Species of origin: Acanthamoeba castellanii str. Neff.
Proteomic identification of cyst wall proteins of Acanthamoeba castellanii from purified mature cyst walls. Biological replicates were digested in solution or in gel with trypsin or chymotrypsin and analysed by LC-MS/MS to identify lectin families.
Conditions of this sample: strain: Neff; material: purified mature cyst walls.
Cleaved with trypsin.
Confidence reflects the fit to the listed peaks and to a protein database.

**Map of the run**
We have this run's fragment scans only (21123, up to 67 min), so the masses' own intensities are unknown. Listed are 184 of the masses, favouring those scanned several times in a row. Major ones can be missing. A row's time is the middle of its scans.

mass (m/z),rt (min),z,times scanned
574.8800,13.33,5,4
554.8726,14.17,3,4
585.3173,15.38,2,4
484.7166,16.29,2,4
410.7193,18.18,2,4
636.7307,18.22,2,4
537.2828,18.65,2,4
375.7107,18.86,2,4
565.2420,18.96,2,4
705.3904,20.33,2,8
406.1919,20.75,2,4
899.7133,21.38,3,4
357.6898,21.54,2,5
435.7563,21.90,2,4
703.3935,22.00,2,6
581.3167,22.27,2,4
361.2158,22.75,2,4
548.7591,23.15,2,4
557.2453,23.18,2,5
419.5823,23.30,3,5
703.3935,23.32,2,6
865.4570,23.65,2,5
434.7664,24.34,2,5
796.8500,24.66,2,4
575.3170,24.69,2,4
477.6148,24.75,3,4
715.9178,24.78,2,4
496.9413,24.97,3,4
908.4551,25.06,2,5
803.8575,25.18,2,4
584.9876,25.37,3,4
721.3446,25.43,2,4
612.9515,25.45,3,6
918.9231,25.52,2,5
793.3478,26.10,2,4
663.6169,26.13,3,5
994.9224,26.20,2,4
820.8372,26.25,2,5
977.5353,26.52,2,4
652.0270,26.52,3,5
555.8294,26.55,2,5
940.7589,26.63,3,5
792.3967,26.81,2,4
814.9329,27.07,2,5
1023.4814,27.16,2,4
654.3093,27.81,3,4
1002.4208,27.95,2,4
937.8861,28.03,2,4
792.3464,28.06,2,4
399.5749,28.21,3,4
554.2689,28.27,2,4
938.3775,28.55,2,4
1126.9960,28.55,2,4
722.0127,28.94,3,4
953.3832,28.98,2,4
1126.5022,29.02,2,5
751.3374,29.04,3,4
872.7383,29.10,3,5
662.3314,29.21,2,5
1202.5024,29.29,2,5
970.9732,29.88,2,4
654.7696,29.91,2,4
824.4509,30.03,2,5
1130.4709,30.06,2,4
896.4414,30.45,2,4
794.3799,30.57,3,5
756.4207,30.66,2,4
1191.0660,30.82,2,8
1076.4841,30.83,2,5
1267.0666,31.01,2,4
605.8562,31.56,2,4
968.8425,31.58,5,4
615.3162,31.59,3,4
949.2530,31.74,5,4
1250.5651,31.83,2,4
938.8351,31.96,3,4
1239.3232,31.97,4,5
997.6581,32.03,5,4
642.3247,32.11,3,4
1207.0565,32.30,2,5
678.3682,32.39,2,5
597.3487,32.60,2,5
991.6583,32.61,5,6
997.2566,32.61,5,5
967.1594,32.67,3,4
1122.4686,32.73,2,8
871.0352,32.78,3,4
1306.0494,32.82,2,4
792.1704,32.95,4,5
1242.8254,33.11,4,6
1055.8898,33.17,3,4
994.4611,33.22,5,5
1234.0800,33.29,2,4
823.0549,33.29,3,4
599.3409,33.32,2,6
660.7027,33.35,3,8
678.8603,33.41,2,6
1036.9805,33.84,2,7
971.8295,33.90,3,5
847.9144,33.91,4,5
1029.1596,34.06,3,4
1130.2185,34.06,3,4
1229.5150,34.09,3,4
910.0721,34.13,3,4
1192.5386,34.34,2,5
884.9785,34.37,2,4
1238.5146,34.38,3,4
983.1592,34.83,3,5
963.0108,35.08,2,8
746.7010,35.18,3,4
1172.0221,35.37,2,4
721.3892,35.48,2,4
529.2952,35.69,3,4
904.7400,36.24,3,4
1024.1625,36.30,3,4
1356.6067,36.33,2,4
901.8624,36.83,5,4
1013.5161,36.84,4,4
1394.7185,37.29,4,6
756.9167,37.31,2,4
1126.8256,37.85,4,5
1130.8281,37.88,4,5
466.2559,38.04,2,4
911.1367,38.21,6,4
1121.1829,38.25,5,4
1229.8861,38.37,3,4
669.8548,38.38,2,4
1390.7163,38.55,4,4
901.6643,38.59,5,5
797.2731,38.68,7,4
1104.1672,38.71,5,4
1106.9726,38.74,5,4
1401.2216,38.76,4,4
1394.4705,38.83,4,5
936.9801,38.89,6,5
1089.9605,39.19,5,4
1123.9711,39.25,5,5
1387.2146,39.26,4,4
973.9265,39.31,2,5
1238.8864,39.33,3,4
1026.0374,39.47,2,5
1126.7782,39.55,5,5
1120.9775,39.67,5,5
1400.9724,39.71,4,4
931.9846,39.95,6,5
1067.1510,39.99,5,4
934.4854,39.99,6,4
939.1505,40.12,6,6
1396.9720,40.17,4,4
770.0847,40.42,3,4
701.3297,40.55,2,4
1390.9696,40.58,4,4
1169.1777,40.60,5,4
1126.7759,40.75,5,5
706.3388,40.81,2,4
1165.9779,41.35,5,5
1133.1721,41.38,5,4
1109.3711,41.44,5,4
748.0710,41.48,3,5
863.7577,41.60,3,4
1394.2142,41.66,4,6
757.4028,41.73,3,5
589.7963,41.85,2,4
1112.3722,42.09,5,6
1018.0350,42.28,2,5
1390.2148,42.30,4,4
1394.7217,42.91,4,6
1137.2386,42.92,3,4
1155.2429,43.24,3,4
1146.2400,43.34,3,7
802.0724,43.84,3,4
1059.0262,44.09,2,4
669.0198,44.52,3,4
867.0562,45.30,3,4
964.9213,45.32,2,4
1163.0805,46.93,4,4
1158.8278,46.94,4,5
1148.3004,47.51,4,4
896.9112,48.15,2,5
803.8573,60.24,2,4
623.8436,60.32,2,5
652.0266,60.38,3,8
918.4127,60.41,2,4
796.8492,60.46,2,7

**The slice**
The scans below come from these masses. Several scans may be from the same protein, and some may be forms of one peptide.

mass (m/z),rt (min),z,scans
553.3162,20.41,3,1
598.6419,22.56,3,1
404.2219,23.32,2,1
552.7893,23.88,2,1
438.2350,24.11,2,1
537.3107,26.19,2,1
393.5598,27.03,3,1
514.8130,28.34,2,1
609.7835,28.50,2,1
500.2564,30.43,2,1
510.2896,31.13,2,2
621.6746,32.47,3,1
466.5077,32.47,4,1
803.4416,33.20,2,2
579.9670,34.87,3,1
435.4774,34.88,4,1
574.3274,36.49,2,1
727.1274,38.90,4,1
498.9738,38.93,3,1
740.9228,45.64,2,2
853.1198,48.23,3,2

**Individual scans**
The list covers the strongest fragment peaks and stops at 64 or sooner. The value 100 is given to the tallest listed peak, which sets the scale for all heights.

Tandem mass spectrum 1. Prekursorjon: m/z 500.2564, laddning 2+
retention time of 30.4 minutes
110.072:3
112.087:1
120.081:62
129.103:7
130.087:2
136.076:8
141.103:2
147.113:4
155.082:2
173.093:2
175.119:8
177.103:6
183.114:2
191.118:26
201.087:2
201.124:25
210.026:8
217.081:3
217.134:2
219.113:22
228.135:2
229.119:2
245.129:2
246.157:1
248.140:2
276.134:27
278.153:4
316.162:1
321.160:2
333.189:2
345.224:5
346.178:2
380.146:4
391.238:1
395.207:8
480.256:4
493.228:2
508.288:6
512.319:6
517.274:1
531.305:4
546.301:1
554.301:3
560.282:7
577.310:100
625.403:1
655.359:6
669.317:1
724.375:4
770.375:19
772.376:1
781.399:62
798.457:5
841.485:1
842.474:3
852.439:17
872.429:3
Ions assigned: {"175.119": "y1", "333.189": "y3", "480.256": "y4", "577.310": "y5", "724.375": "y6", "781.399": "y7", "852.439": "y8", "219.113": "b2", "276.134": "b3", "316.162": "y3-NH3", "560.282": "y5-NH3", "191.118": "a2", "248.140": "a3", "217.134": "int. FP-CO", "245.129": "int. FP", "346.178": "int. PFT", "112.087": "immonium R-NH3", "120.081": "immonium F"}
Leading candidate: FAGFPFTGR (99%)
Protein: Methionine aminopeptidase (ACA1_355850, L8H6U0)

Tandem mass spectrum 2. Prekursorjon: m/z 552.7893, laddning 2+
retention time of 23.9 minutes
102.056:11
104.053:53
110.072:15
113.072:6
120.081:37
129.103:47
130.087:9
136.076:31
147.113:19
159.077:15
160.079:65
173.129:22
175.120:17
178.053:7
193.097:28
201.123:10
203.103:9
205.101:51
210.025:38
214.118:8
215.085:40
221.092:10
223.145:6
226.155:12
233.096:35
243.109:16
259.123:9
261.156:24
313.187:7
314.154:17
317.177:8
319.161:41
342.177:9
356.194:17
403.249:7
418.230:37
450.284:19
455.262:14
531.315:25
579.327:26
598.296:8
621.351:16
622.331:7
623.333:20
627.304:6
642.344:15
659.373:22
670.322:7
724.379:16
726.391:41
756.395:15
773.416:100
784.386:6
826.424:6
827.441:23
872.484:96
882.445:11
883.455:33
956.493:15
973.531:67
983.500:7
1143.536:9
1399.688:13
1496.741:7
Ions assigned: {"147.113": "y1", "319.161": "y3", "418.230": "y4", "531.315": "y5", "659.373": "y6", "773.416": "y7", "872.484": "y8", "973.531": "y9", "233.096": "b2", "129.103": "y1-H2O", "130.087": "y1-NH3", "642.344": "y6-NH3", "756.395": "y7-NH3", "215.085": "b2-H2O", "314.154": "b3-H2O", "670.322": "b6-NH3", "205.101": "a2", "173.129": "int. TV-CO", "201.123": "int. TV", "214.118": "int. VN", "243.109": "int. NQ", "342.177": "int. VNQ", "356.194": "int. NQL", "455.262": "int. VNQL", "104.053": "immonium M"}
Leading candidate: MTVNQLVGDK (99%)
Protein: CBS domain containing protein (ACA1_147740, L8GJM0)

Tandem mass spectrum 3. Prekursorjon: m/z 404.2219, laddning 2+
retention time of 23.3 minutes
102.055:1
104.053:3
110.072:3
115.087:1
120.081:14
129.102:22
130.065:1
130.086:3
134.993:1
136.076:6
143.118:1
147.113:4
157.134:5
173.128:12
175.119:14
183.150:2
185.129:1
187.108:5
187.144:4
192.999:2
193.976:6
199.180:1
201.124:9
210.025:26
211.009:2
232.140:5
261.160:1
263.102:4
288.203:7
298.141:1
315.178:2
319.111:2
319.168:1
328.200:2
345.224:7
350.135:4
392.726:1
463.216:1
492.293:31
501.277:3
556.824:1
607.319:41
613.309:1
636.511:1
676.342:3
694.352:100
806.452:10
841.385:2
Ions assigned: {"175.119": "y1", "232.140": "y2", "345.224": "y3", "492.293": "y4", "607.319": "y5", "694.352": "y6", "201.124": "b2", "463.216": "b4", "328.200": "y3-NH3", "676.342": "y6-H2O", "298.141": "b3-H2O", "173.128": "a2", "261.160": "int. FL", "263.102": "int. DF", "350.135": "int. SDF", "120.081": "immonium F"}
Leading candidate: ISDFLGR (99%)
Protein: CBS domain containing protein (ACA1_147740, L8GJM0)

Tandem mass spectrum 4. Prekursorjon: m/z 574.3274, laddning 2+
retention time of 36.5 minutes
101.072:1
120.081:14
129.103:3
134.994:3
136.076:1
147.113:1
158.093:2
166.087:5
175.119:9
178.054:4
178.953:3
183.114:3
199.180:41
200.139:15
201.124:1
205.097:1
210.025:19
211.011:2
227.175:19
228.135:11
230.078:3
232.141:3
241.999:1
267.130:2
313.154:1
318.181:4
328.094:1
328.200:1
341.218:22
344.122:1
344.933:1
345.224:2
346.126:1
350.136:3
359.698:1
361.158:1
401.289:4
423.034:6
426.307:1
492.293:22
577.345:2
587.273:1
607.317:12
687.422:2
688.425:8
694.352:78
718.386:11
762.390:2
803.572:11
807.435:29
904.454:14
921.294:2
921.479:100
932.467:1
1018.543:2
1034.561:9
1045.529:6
Relative to scan 3, this peptide measures about 340.21 Da heavier. Recurring here: scan 3's y1, y2, y3, y4, y5 and y6.
Ions assigned: {"175.119": "y1", "232.141": "y2", "345.224": "y3", "492.293": "y4", "607.317": "y5", "694.352": "y6", "807.435": "y7", "921.479": "y8", "1034.561": "y9", "227.175": "b2", "341.218": "b3", "158.093": "y1-NH3", "328.200": "y3-NH3", "904.454": "y8-NH3", "199.180": "a2", "183.114": "int. IS-H2O", "200.139": "int. LN-CO", "201.124": "int. IS", "228.135": "int. LN", "318.181": "int. FLG", "350.136": "int. SDF", "120.081": "immonium F"}
Leading candidate: LLNISDFLGR (99%)
Protein: CBS domain containing protein (ACA1_147740, L8GJM0)

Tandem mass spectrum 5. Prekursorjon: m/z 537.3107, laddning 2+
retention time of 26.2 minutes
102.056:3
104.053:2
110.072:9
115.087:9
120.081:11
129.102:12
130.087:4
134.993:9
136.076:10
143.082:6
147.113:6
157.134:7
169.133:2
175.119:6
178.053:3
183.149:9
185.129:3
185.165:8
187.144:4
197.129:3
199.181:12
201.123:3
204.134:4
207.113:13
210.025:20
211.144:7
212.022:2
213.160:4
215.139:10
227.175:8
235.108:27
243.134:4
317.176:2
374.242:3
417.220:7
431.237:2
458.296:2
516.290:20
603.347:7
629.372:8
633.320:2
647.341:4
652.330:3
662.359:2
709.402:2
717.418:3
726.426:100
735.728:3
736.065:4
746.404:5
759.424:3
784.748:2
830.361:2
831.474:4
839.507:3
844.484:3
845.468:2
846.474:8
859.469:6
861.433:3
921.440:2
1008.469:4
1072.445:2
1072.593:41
Ions assigned: {"175.119": "y1", "417.220": "y4", "516.290": "y5", "629.372": "y6", "726.426": "y7", "839.507": "y8", "235.108": "b2", "709.402": "y7-NH3", "207.113": "a2", "136.076": "immonium Y"}
Leading candidate: YAIPIVGQGR (95%)
Protein: RNA helicase (ACA1_110090, L8HIH0)

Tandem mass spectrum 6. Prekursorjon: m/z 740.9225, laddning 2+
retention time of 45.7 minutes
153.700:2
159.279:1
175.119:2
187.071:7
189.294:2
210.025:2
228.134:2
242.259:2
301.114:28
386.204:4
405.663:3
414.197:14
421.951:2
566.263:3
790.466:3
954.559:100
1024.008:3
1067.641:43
Ions assigned: {"175.119": "y1", "954.559": "y8", "1067.641": "y9", "187.071": "b2", "301.114": "b3", "414.197": "b4", "386.204": "a4", "228.134": "int. NI"}
Leading candidate: DANILPDLLDILR (90%)
Protein: RNA helicase (ACA1_110090, L8HIH0)

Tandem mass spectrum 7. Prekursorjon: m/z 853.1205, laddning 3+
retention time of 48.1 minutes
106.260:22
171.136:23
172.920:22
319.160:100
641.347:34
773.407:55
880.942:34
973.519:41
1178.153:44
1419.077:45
Compared with scan 2, the neutral mass is about 1452.78 Da heavier. Shared peaks include scan 2's y3, y7 and y9.
Ions assigned: {"319.160": "y3", "773.407": "y7", "973.519": "y9"}
Leading candidate: VDSTTVPLVGLLEEMTVNQLVGDK (60%); else anything else (40%)
Protein: CBS domain containing protein (ACA1_147740, L8GJM0), if the peptide is right

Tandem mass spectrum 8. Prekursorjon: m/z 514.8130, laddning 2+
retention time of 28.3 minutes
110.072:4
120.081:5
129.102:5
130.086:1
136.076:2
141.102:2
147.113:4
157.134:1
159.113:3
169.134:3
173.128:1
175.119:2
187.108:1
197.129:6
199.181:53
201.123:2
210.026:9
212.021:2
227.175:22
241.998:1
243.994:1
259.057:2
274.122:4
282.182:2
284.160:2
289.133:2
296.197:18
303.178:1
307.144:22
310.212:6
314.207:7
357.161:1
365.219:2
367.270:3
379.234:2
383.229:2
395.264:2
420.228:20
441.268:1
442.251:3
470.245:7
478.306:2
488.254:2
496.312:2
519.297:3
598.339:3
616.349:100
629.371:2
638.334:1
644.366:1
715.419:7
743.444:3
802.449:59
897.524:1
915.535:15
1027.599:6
Ions assigned: {"147.113": "y1", "307.144": "y2", "420.228": "y3", "519.297": "y4", "616.349": "y5", "715.419": "y6", "802.449": "y7", "915.535": "y8", "227.175": "b2", "314.207": "b3", "129.102": "y1-H2O", "130.086": "y1-NH3", "289.133": "y2-H2O", "897.524": "y8-H2O", "296.197": "b3-H2O", "395.264": "b4-H2O", "199.181": "a2", "159.113": "int. SV-CO", "169.134": "int. VP-CO", "173.128": "int. LS-CO", "187.108": "int. SV", "197.129": "int. VP", "201.123": "int. LS", "274.122": "int. LC(cam)", "284.160": "int. SVP", "310.212": "int. PVL", "383.229": "int. SVPV", "470.245": "int. PVLC(cam)"}
Leading candidate: ILSVPVLC(cam)K (99%)
Protein: CBS domain containing protein (ACA1_147740, L8GJM0)

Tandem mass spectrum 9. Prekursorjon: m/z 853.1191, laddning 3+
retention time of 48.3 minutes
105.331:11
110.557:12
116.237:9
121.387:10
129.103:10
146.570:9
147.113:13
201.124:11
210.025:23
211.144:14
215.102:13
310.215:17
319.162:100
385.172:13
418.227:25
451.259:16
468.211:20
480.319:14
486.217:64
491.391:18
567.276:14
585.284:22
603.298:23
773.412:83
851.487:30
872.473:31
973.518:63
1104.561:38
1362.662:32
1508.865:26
Compared with scan 2, the neutral mass is about 1452.77 Da heavier. Shared peaks include that scan's y1, y3, y4, y7, y8 and y9.
Ions assigned: {"147.113": "y1", "319.162": "y3", "418.227": "y4", "773.412": "y7", "872.473": "y8", "973.518": "y9", "1104.561": "y10", "1362.662": "y12", "215.102": "b2", "603.298": "b6", "129.103": "y1-H2O", "385.172": "b4-H2O", "486.217": "b5-H2O", "585.284": "b6-H2O", "201.124": "int. TV", "211.144": "int. PL", "480.319": "int. PLVGL"}
Leading candidate: VDSTTVPLVGLLEEMTVNQLVGDK (90%)
Protein: CBS domain containing protein (ACA1_147740, L8GJM0)

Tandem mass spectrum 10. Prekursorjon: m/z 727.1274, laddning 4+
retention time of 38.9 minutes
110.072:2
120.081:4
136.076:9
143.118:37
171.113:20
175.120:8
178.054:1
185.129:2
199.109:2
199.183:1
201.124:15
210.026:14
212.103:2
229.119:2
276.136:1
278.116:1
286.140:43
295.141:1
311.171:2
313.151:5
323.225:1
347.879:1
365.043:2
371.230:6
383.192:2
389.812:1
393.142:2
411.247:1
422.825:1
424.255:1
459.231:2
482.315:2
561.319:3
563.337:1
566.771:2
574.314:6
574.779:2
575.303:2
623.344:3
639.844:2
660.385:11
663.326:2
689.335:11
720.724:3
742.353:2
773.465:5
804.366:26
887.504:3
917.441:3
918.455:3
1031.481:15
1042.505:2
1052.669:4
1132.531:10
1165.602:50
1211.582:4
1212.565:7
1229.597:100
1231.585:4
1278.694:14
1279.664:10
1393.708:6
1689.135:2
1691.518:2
Ions assigned: {"175.120": "y1", "411.247": "y3", "574.314": "y4", "689.335": "y5", "804.366": "y6", "917.441": "y7", "459.231": "y7++", "1031.481": "y8", "1132.531": "y9", "566.771": "y9++", "1229.597": "y10", "1042.505": "y17++", "171.113": "b2", "286.140": "b3", "1211.582": "y10-H2O", "1212.565": "y10-NH3", "663.326": "y11-NH3++", "143.118": "a2", "199.109": "int. PT", "201.124": "int. LD-CO", "212.103": "int. PN", "229.119": "int. LD", "278.116": "int. NY", "295.141": "int. PTN-H2O", "311.171": "int. PNV", "313.151": "int. PTN", "393.142": "int. NYD", "424.255": "int. IPNV", "561.319": "int. PNVLH", "660.385": "int. PNVLHV", "110.072": "immonium H", "136.076": "immonium Y"}
Leading candidate: GLDIPNVLHVINYDLPTNIDDYVHR (99%)
Protein: RNA helicase (ACA1_110090, L8HIH0)

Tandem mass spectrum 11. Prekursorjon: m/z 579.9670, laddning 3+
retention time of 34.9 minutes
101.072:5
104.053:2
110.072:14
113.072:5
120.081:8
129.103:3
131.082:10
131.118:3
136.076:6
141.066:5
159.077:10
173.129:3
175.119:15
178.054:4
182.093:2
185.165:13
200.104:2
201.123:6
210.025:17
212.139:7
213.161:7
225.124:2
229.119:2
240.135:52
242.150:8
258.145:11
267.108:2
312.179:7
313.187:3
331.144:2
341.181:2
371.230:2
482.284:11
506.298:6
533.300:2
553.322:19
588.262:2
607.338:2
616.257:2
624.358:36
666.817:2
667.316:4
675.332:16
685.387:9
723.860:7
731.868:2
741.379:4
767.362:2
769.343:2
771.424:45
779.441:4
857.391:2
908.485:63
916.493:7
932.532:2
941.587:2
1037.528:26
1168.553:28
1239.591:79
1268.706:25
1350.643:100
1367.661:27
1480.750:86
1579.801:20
Ions assigned: {"175.119": "y1", "312.179": "y2", "482.284": "y4", "553.322": "y5", "624.358": "y6", "771.424": "y7", "908.485": "y8", "1037.528": "y9", "1367.661": "y12", "1480.750": "y13", "159.077": "b2", "258.145": "b3", "371.230": "b4", "607.338": "y6-NH3", "1350.643": "y12-NH3", "675.332": "y12-H2O++", "731.868": "y13-H2O++", "141.066": "b2-H2O", "240.135": "b3-H2O", "131.082": "a2", "173.129": "int. TV-CO", "185.165": "int. VL-CO", "200.104": "int. QA", "201.123": "int. TV", "213.161": "int. VL", "242.150": "int. LQ", "267.108": "int. EH", "313.187": "int. LQA", "331.144": "int. QAM", "101.072": "immonium Q", "104.053": "immonium M", "110.072": "immonium H", "120.081": "immonium F"}
Leading candidate: GTVLQAMEHFAAGLHR (99%)
Protein: CBS domain containing protein (ACA1_147740, L8GJM0)

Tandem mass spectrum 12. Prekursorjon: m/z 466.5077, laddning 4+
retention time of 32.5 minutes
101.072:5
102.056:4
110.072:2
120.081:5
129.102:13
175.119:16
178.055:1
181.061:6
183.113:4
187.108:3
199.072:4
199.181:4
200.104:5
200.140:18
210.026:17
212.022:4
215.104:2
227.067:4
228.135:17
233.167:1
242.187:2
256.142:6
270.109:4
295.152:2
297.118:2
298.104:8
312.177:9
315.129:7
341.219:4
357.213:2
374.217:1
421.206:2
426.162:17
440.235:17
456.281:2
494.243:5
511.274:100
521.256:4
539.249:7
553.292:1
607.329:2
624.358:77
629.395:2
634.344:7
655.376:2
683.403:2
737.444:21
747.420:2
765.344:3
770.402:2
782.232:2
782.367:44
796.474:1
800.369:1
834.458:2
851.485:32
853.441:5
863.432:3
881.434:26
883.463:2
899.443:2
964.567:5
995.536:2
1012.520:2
Ions assigned: {"175.119": "y1", "312.177": "y2", "440.235": "y3", "511.274": "y4", "256.142": "y4++", "624.358": "y5", "737.444": "y6", "851.485": "y7", "964.567": "y8", "800.369": "b7", "899.443": "b8", "1012.520": "b9", "295.152": "y2-NH3", "494.243": "y4-NH3", "607.329": "y5-NH3", "834.458": "y7-NH3", "227.067": "b2-H2O", "298.104": "b3-H2O", "426.162": "b4-H2O", "539.249": "b5-H2O", "782.367": "b7-H2O", "881.434": "b8-H2O", "102.056": "a1", "187.108": "int. DV-CO", "200.104": "int. AQ", "200.140": "int. IN-CO", "215.104": "int. DV", "228.135": "int. IN", "242.187": "int. LK", "315.129": "int. DAQ", "341.219": "int. INL", "357.213": "int. LKD", "456.281": "int. LKDV", "101.072": "immonium Q", "110.072": "immonium H"}
Leading candidate: EDAQLKDVINLLAQHR (99%)
Protein: CBS domain containing protein (ACA1_147740, L8GJM0)

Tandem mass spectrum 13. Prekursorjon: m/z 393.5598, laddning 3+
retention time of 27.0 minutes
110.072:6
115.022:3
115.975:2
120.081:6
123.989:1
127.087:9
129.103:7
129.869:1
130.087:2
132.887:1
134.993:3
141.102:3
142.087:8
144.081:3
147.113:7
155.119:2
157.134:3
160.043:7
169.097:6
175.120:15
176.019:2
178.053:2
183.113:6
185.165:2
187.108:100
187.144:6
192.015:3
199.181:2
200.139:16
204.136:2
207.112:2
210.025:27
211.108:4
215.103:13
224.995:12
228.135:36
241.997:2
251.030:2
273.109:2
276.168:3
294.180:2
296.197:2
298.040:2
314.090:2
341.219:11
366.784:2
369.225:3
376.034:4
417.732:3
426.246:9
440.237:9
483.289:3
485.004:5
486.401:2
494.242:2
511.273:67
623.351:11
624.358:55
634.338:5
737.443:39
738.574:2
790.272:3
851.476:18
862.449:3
Compared with scan 12, the neutral mass is about 684.34 Da lighter. Shared peaks include scan 12's y1, y3, y4, y5 and y6. Moved by the same mass: that scan's b8 to 215.103 (b2 here).
Ions assigned: {"175.120": "y1", "440.237": "y3", "511.273": "y4", "624.358": "y5", "737.443": "y6", "369.225": "y6++", "426.246": "y7++", "215.103": "b2", "494.242": "y4-NH3", "417.732": "y7-NH3++", "187.108": "a2", "200.139": "int. IN-CO", "228.135": "int. IN", "341.219": "int. INL", "110.072": "immonium H"}
Leading candidate: DVINLLAQHR (99%)
Protein: CBS domain containing protein (ACA1_147740, L8GJM0)

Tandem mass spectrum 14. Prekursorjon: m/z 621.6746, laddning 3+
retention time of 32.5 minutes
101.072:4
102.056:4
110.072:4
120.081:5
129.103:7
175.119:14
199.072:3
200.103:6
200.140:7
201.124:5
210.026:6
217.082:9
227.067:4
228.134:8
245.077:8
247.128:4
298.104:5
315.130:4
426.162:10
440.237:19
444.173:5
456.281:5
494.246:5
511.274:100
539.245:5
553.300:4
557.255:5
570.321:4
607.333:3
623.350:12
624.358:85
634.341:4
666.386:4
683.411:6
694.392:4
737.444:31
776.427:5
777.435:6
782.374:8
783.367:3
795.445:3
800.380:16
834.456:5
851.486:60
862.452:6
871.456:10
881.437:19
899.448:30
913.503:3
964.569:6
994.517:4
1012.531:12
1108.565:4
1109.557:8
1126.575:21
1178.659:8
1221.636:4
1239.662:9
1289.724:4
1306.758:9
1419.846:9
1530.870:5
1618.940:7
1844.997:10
The same neutral mass as scan 12, at another charge and at about the same time. Shared peaks include scan 12's b9, y1, y3, y4, y5, y6, y7 and y8.
Ions assigned: {"175.119": "y1", "440.237": "y3", "511.274": "y4", "624.358": "y5", "737.444": "y6", "851.486": "y7", "964.569": "y8", "1178.659": "y10", "1306.758": "y11", "1419.846": "y12", "1618.940": "y14", "245.077": "b2", "444.173": "b4", "557.255": "b5", "800.380": "b7", "899.448": "b8", "1012.531": "b9", "1126.575": "b10", "1239.662": "b11", "776.427": "b14++", "494.246": "y4-NH3", "607.333": "y5-NH3", "834.456": "y7-NH3", "1289.724": "y11-NH3", "1530.870": "y13-NH3", "227.067": "b2-H2O", "298.104": "b3-H2O", "426.162": "b4-H2O", "539.245": "b5-H2O", "782.374": "b7-H2O", "881.437": "b8-H2O", "994.517": "b9-H2O", "1108.565": "b10-H2O", "1109.557": "b10-NH3", "102.056": "a1", "217.082": "a2", "871.456": "a8", "200.103": "int. AQ", "200.140": "int. IN-CO", "228.134": "int. IN", "315.130": "int. DAQ", "456.281": "int. LKDV", "101.072": "immonium Q", "110.072": "immonium H"}
Leading candidate: EDAQLKDVINLLAQHR (99%)
Protein: CBS domain containing protein (ACA1_147740, L8GJM0)

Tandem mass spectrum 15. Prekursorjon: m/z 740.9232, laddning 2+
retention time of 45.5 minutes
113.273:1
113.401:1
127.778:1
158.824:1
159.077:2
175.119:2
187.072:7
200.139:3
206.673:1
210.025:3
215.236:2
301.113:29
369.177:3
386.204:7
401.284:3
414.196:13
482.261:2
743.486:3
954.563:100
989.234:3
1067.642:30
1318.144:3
The same precursor as scan 6 and at about the same time. Shared peaks include scan 6's b2, b3, b4, y1, y8 and y9.
Ions assigned: {"175.119": "y1", "401.284": "y3", "954.563": "y8", "1067.642": "y9", "187.072": "b2", "301.113": "b3", "414.196": "b4", "159.077": "a2", "386.204": "a4"}
Leading candidate: DANILPDLLDILR (99%)
Protein: RNA helicase (ACA1_110090, L8HIH0)

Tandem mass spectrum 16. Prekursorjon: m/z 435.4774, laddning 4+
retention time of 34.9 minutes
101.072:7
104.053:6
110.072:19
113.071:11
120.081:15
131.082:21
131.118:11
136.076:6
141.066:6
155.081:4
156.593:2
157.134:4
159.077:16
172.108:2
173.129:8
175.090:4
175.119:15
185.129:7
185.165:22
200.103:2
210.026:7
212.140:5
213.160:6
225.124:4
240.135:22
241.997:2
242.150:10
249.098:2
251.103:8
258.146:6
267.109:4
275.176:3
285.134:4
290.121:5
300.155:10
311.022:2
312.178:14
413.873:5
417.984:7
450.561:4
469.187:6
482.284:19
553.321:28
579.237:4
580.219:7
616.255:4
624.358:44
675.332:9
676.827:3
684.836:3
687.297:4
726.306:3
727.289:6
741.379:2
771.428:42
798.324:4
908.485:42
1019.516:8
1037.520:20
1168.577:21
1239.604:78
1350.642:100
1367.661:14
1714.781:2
Ions assigned: {"175.119": "y1", "312.178": "y2", "156.593": "y2++", "482.284": "y4", "553.321": "y5", "624.358": "y6", "771.428": "y7", "908.485": "y8", "1037.520": "y9", "1168.577": "y10", "1239.604": "y11", "413.873": "y11+++", "1367.661": "y12", "159.077": "b2", "258.146": "b3", "1019.516": "y9-H2O", "1350.642": "y12-NH3", "675.332": "y12-H2O++", "141.066": "b2-H2O", "240.135": "b3-H2O", "131.082": "a2", "172.108": "int. QA-CO", "185.165": "int. VL-CO", "200.103": "int. QA", "213.160": "int. VL", "242.150": "int. LQ", "249.098": "int. EH-H2O", "267.109": "int. EH", "285.134": "int. HF", "469.187": "int. AMEH", "101.072": "immonium Q", "104.053": "immonium M", "110.072": "immonium H", "120.081": "immonium F"}
Leading candidate: GTVLQAMEHFAAGLHR selected as M+1 (99%)
Protein: CBS domain containing protein (ACA1_147740, L8GJM0)

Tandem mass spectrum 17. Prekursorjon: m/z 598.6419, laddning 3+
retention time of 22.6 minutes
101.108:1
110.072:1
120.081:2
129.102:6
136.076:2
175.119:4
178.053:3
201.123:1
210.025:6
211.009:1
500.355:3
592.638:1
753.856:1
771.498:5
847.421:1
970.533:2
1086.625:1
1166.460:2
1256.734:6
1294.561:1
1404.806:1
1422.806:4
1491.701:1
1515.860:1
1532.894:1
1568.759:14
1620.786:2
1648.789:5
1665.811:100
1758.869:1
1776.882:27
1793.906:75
Ions assigned: no ion series assigned
Leading candidate: not identified

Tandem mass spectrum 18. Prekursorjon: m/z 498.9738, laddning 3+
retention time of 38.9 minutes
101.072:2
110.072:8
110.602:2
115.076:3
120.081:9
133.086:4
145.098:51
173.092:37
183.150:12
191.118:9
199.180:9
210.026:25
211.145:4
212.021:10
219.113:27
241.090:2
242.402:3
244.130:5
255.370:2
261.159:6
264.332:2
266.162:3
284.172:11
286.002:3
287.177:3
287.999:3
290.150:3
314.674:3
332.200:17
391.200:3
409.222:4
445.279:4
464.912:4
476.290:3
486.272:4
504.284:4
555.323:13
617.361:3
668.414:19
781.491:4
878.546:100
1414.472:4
Ions assigned: {"284.172": "y2", "555.323": "y5", "668.414": "y6", "781.491": "y7", "878.546": "y8", "173.092": "b2", "244.130": "b3", "391.200": "b4", "504.284": "b5", "617.361": "b6", "266.162": "y2-H2O", "486.272": "b5-H2O", "145.098": "a2", "476.290": "a5", "183.150": "int. LP-CO", "191.118": "int. AF-CO", "211.145": "int. LP", "219.113": "int. AF", "261.159": "int. FL", "290.150": "int. AAF", "332.200": "int. AFL", "409.222": "int. SALH", "445.279": "int. AFLL", "110.072": "immonium H", "120.081": "immonium F"}
Leading candidate: TAAFLLPIISALHK (99%)
Protein: RNA helicase (ACA1_110090, L8HIH0)

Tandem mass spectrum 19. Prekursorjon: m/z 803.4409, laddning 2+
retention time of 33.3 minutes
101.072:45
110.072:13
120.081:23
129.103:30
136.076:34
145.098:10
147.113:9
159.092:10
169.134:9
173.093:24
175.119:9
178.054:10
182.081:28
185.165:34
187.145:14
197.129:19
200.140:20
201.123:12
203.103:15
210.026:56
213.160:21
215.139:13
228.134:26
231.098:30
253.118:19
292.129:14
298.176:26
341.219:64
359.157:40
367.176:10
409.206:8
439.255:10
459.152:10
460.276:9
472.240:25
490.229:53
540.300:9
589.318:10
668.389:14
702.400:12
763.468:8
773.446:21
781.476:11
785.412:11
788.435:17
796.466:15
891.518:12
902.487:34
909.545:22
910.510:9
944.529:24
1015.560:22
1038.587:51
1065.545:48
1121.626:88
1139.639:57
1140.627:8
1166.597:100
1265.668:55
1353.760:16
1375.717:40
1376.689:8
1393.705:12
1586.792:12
Ions assigned: {"147.113": "y1", "460.276": "y4", "589.318": "y5", "702.400": "y6", "773.446": "y7", "902.487": "y8", "1065.545": "y9", "1166.597": "y10", "1265.668": "y11", "1393.705": "y12", "213.160": "b2", "341.219": "b3", "129.103": "y1-H2O", "1375.717": "y12-H2O", "1376.689": "y12-NH3", "185.165": "a2", "101.072": "immonium Q", "136.076": "immonium Y"}
Leading candidate: LVQVTYEALEEAIK (99%)
Protein: Methionine aminopeptidase (ACA1_355850, L8H6U0)

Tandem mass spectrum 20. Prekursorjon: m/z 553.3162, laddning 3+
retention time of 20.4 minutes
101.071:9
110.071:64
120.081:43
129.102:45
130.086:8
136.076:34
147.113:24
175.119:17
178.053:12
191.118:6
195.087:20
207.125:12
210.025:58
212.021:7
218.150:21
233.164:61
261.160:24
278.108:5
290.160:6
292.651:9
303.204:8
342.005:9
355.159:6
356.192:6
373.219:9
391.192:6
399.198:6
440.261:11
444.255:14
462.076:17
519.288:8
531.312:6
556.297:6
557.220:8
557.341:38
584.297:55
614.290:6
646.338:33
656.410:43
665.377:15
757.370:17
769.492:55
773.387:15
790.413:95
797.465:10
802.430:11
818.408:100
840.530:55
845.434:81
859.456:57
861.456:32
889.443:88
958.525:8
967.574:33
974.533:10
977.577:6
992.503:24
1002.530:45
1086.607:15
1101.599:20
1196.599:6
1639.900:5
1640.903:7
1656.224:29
Ions assigned: {"175.119": "y1", "373.219": "y3", "444.255": "y4", "557.341": "y5", "656.410": "y6", "769.492": "y7", "840.530": "y8", "584.297": "b5", "292.651": "b5++", "818.408": "b7", "889.443": "b8", "1002.530": "b9", "1101.599": "b10", "356.192": "y3-NH3", "790.413": "a7", "861.456": "a8", "974.533": "a9", "101.071": "immonium Q", "110.071": "immonium H"}
Leading candidate: RPMAQPHALVLAPTR (99%)
Protein: RNA helicase (ACA1_110090, L8HIH0)

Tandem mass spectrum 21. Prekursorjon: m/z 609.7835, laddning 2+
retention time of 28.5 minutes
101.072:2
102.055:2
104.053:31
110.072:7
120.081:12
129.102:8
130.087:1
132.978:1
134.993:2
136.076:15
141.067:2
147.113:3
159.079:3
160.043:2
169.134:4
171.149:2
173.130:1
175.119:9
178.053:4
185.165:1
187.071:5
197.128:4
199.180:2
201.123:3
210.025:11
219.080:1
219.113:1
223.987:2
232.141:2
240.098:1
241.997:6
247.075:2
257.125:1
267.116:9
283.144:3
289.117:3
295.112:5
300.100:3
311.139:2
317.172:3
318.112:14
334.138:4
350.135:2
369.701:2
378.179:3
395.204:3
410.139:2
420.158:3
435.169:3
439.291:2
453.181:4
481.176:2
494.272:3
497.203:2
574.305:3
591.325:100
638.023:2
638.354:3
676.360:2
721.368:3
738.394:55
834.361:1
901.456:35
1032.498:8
Ions assigned: {"175.119": "y1", "232.141": "y2", "395.204": "y3", "494.272": "y4", "591.325": "y5", "738.394": "y6", "369.701": "y6++", "901.456": "y7", "1032.498": "y8", "187.071": "b2", "318.112": "b3", "481.176": "b4", "378.179": "y3-NH3", "721.368": "y6-NH3", "300.100": "b3-H2O", "159.079": "a2", "453.181": "a4", "169.134": "int. PV-CO", "197.128": "int. PV", "219.080": "int. DM-CO", "247.075": "int. DM", "267.116": "int. MY-CO", "283.144": "int. YF-CO", "295.112": "int. MY", "311.139": "int. YF", "410.139": "int. DMY", "104.053": "immonium M", "120.081": "immonium F", "136.076": "immonium Y"}
Leading candidate: ADMYFPVYGR (99%)
Protein: CBS domain containing protein (ACA1_147740, L8GJM0)

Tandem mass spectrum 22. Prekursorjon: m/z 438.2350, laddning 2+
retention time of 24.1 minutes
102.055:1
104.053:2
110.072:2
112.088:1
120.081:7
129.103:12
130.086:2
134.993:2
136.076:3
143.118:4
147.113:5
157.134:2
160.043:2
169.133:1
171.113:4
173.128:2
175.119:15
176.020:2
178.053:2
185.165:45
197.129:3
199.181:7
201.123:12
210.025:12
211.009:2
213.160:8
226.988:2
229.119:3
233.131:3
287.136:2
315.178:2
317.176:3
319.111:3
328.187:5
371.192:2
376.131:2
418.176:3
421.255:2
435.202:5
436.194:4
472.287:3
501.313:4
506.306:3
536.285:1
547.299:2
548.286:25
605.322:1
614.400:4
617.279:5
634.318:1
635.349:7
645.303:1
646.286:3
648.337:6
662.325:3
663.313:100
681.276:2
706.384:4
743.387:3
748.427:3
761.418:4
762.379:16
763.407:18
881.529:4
Ions assigned: {"175.119": "y1", "435.202": "y3", "548.286": "y4", "663.313": "y5", "762.379": "y6", "213.160": "b2", "328.187": "b3", "287.136": "y2-NH3", "418.176": "y3-NH3", "645.303": "y5-H2O", "646.286": "y5-NH3", "185.165": "a2", "201.123": "int. DL-CO", "229.119": "int. DL", "102.055": "immonium E", "104.053": "immonium M", "112.088": "immonium R-NH3"}
Leading candidate: LVDLMER (99%)
Protein: RNA helicase (ACA1_110090, L8HIH0)

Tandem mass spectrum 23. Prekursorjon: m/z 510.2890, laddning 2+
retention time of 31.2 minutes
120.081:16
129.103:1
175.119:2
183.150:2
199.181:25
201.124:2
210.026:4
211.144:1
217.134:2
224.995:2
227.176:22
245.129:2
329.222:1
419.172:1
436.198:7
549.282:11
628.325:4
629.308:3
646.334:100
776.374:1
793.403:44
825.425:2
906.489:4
Ions assigned: {"175.119": "y1", "436.198": "y3", "549.282": "y4", "646.334": "y5", "793.403": "y6", "906.489": "y7", "227.176": "b2", "419.172": "y3-NH3", "628.325": "y5-H2O", "629.308": "y5-NH3", "776.374": "y6-NH3", "199.181": "a2", "183.150": "int. PL-CO", "211.144": "int. PL", "217.134": "int. FP-CO", "245.129": "int. FP", "120.081": "immonium F"}
Leading candidate: LLFPLTC(cam)R (99%)
Protein: CBS domain containing protein (ACA1_147740, L8GJM0)

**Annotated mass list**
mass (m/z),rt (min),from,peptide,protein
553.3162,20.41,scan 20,RPMAQPHALVLAPTR,RNA helicase (L8HIH0)
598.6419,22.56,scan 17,unlabelled,-
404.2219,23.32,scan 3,ISDFLGR,CBS domain containing protein (L8GJM0)
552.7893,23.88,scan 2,MTVNQLVGDK,CBS domain containing protein (L8GJM0)
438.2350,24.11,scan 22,LVDLMER,RNA helicase (L8HIH0)
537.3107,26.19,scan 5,YAIPIVGQGR,RNA helicase (L8HIH0)
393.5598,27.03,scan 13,DVINLLAQHR,CBS domain containing protein (L8GJM0)
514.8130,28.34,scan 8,ILSVPVLC(cam)K,CBS domain containing protein (L8GJM0)
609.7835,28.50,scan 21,ADMYFPVYGR,CBS domain containing protein (L8GJM0)
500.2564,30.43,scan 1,FAGFPFTGR,Methionine aminopeptidase (L8H6U0)
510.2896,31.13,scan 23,LLFPLTC(cam)R,CBS domain containing protein (L8GJM0)
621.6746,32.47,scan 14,EDAQLKDVINLLAQHR,CBS domain containing protein (L8GJM0)
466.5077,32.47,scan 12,EDAQLKDVINLLAQHR,CBS domain containing protein (L8GJM0)
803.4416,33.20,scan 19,LVQVTYEALEEAIK,Methionine aminopeptidase (L8H6U0)
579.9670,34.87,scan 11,GTVLQAMEHFAAGLHR,CBS domain containing protein (L8GJM0)
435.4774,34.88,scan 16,GTVLQAMEHFAAGLHR selected as M+1,CBS domain containing protein (L8GJM0)
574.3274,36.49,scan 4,LLNISDFLGR,CBS domain containing protein (L8GJM0)
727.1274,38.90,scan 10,GLDIPNVLHVINYDLPTNIDDYVHR,RNA helicase (L8HIH0)
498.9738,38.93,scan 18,TAAFLLPIISALHK,RNA helicase (L8HIH0)
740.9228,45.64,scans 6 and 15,DANILPDLLDILR,RNA helicase (L8HIH0)
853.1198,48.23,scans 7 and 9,VDSTTVPLVGLLEEMTVNQLVGDK,CBS domain containing protein (L8GJM0)

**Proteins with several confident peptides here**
- Scans 1 and 19: 2 peptides of Methionine aminopeptidase (ACA1_355850, L8H6U0). These scans cover residues 59-67 and 227-240 of its 364 residues.
- Scans 2, 3, 4, 8, 9, 11, 12, 13, 14, 16, 21 and 23: 10 peptides of CBS domain containing protein (ACA1_147740, L8GJM0). These scans cover residues 3-26, 33-57, 121-146, 252-261 and 271-278 of its 353 residues. Scan 7 may belong here too.
- Scans 5, 6, 10, 15, 18, 20 and 22: 6 peptides of RNA helicase (ACA1_110090, L8HIH0). These scans cover residues 170-179, 192-205, 228-242, 293-299, 468-492 and 513-525 of its 597 residues.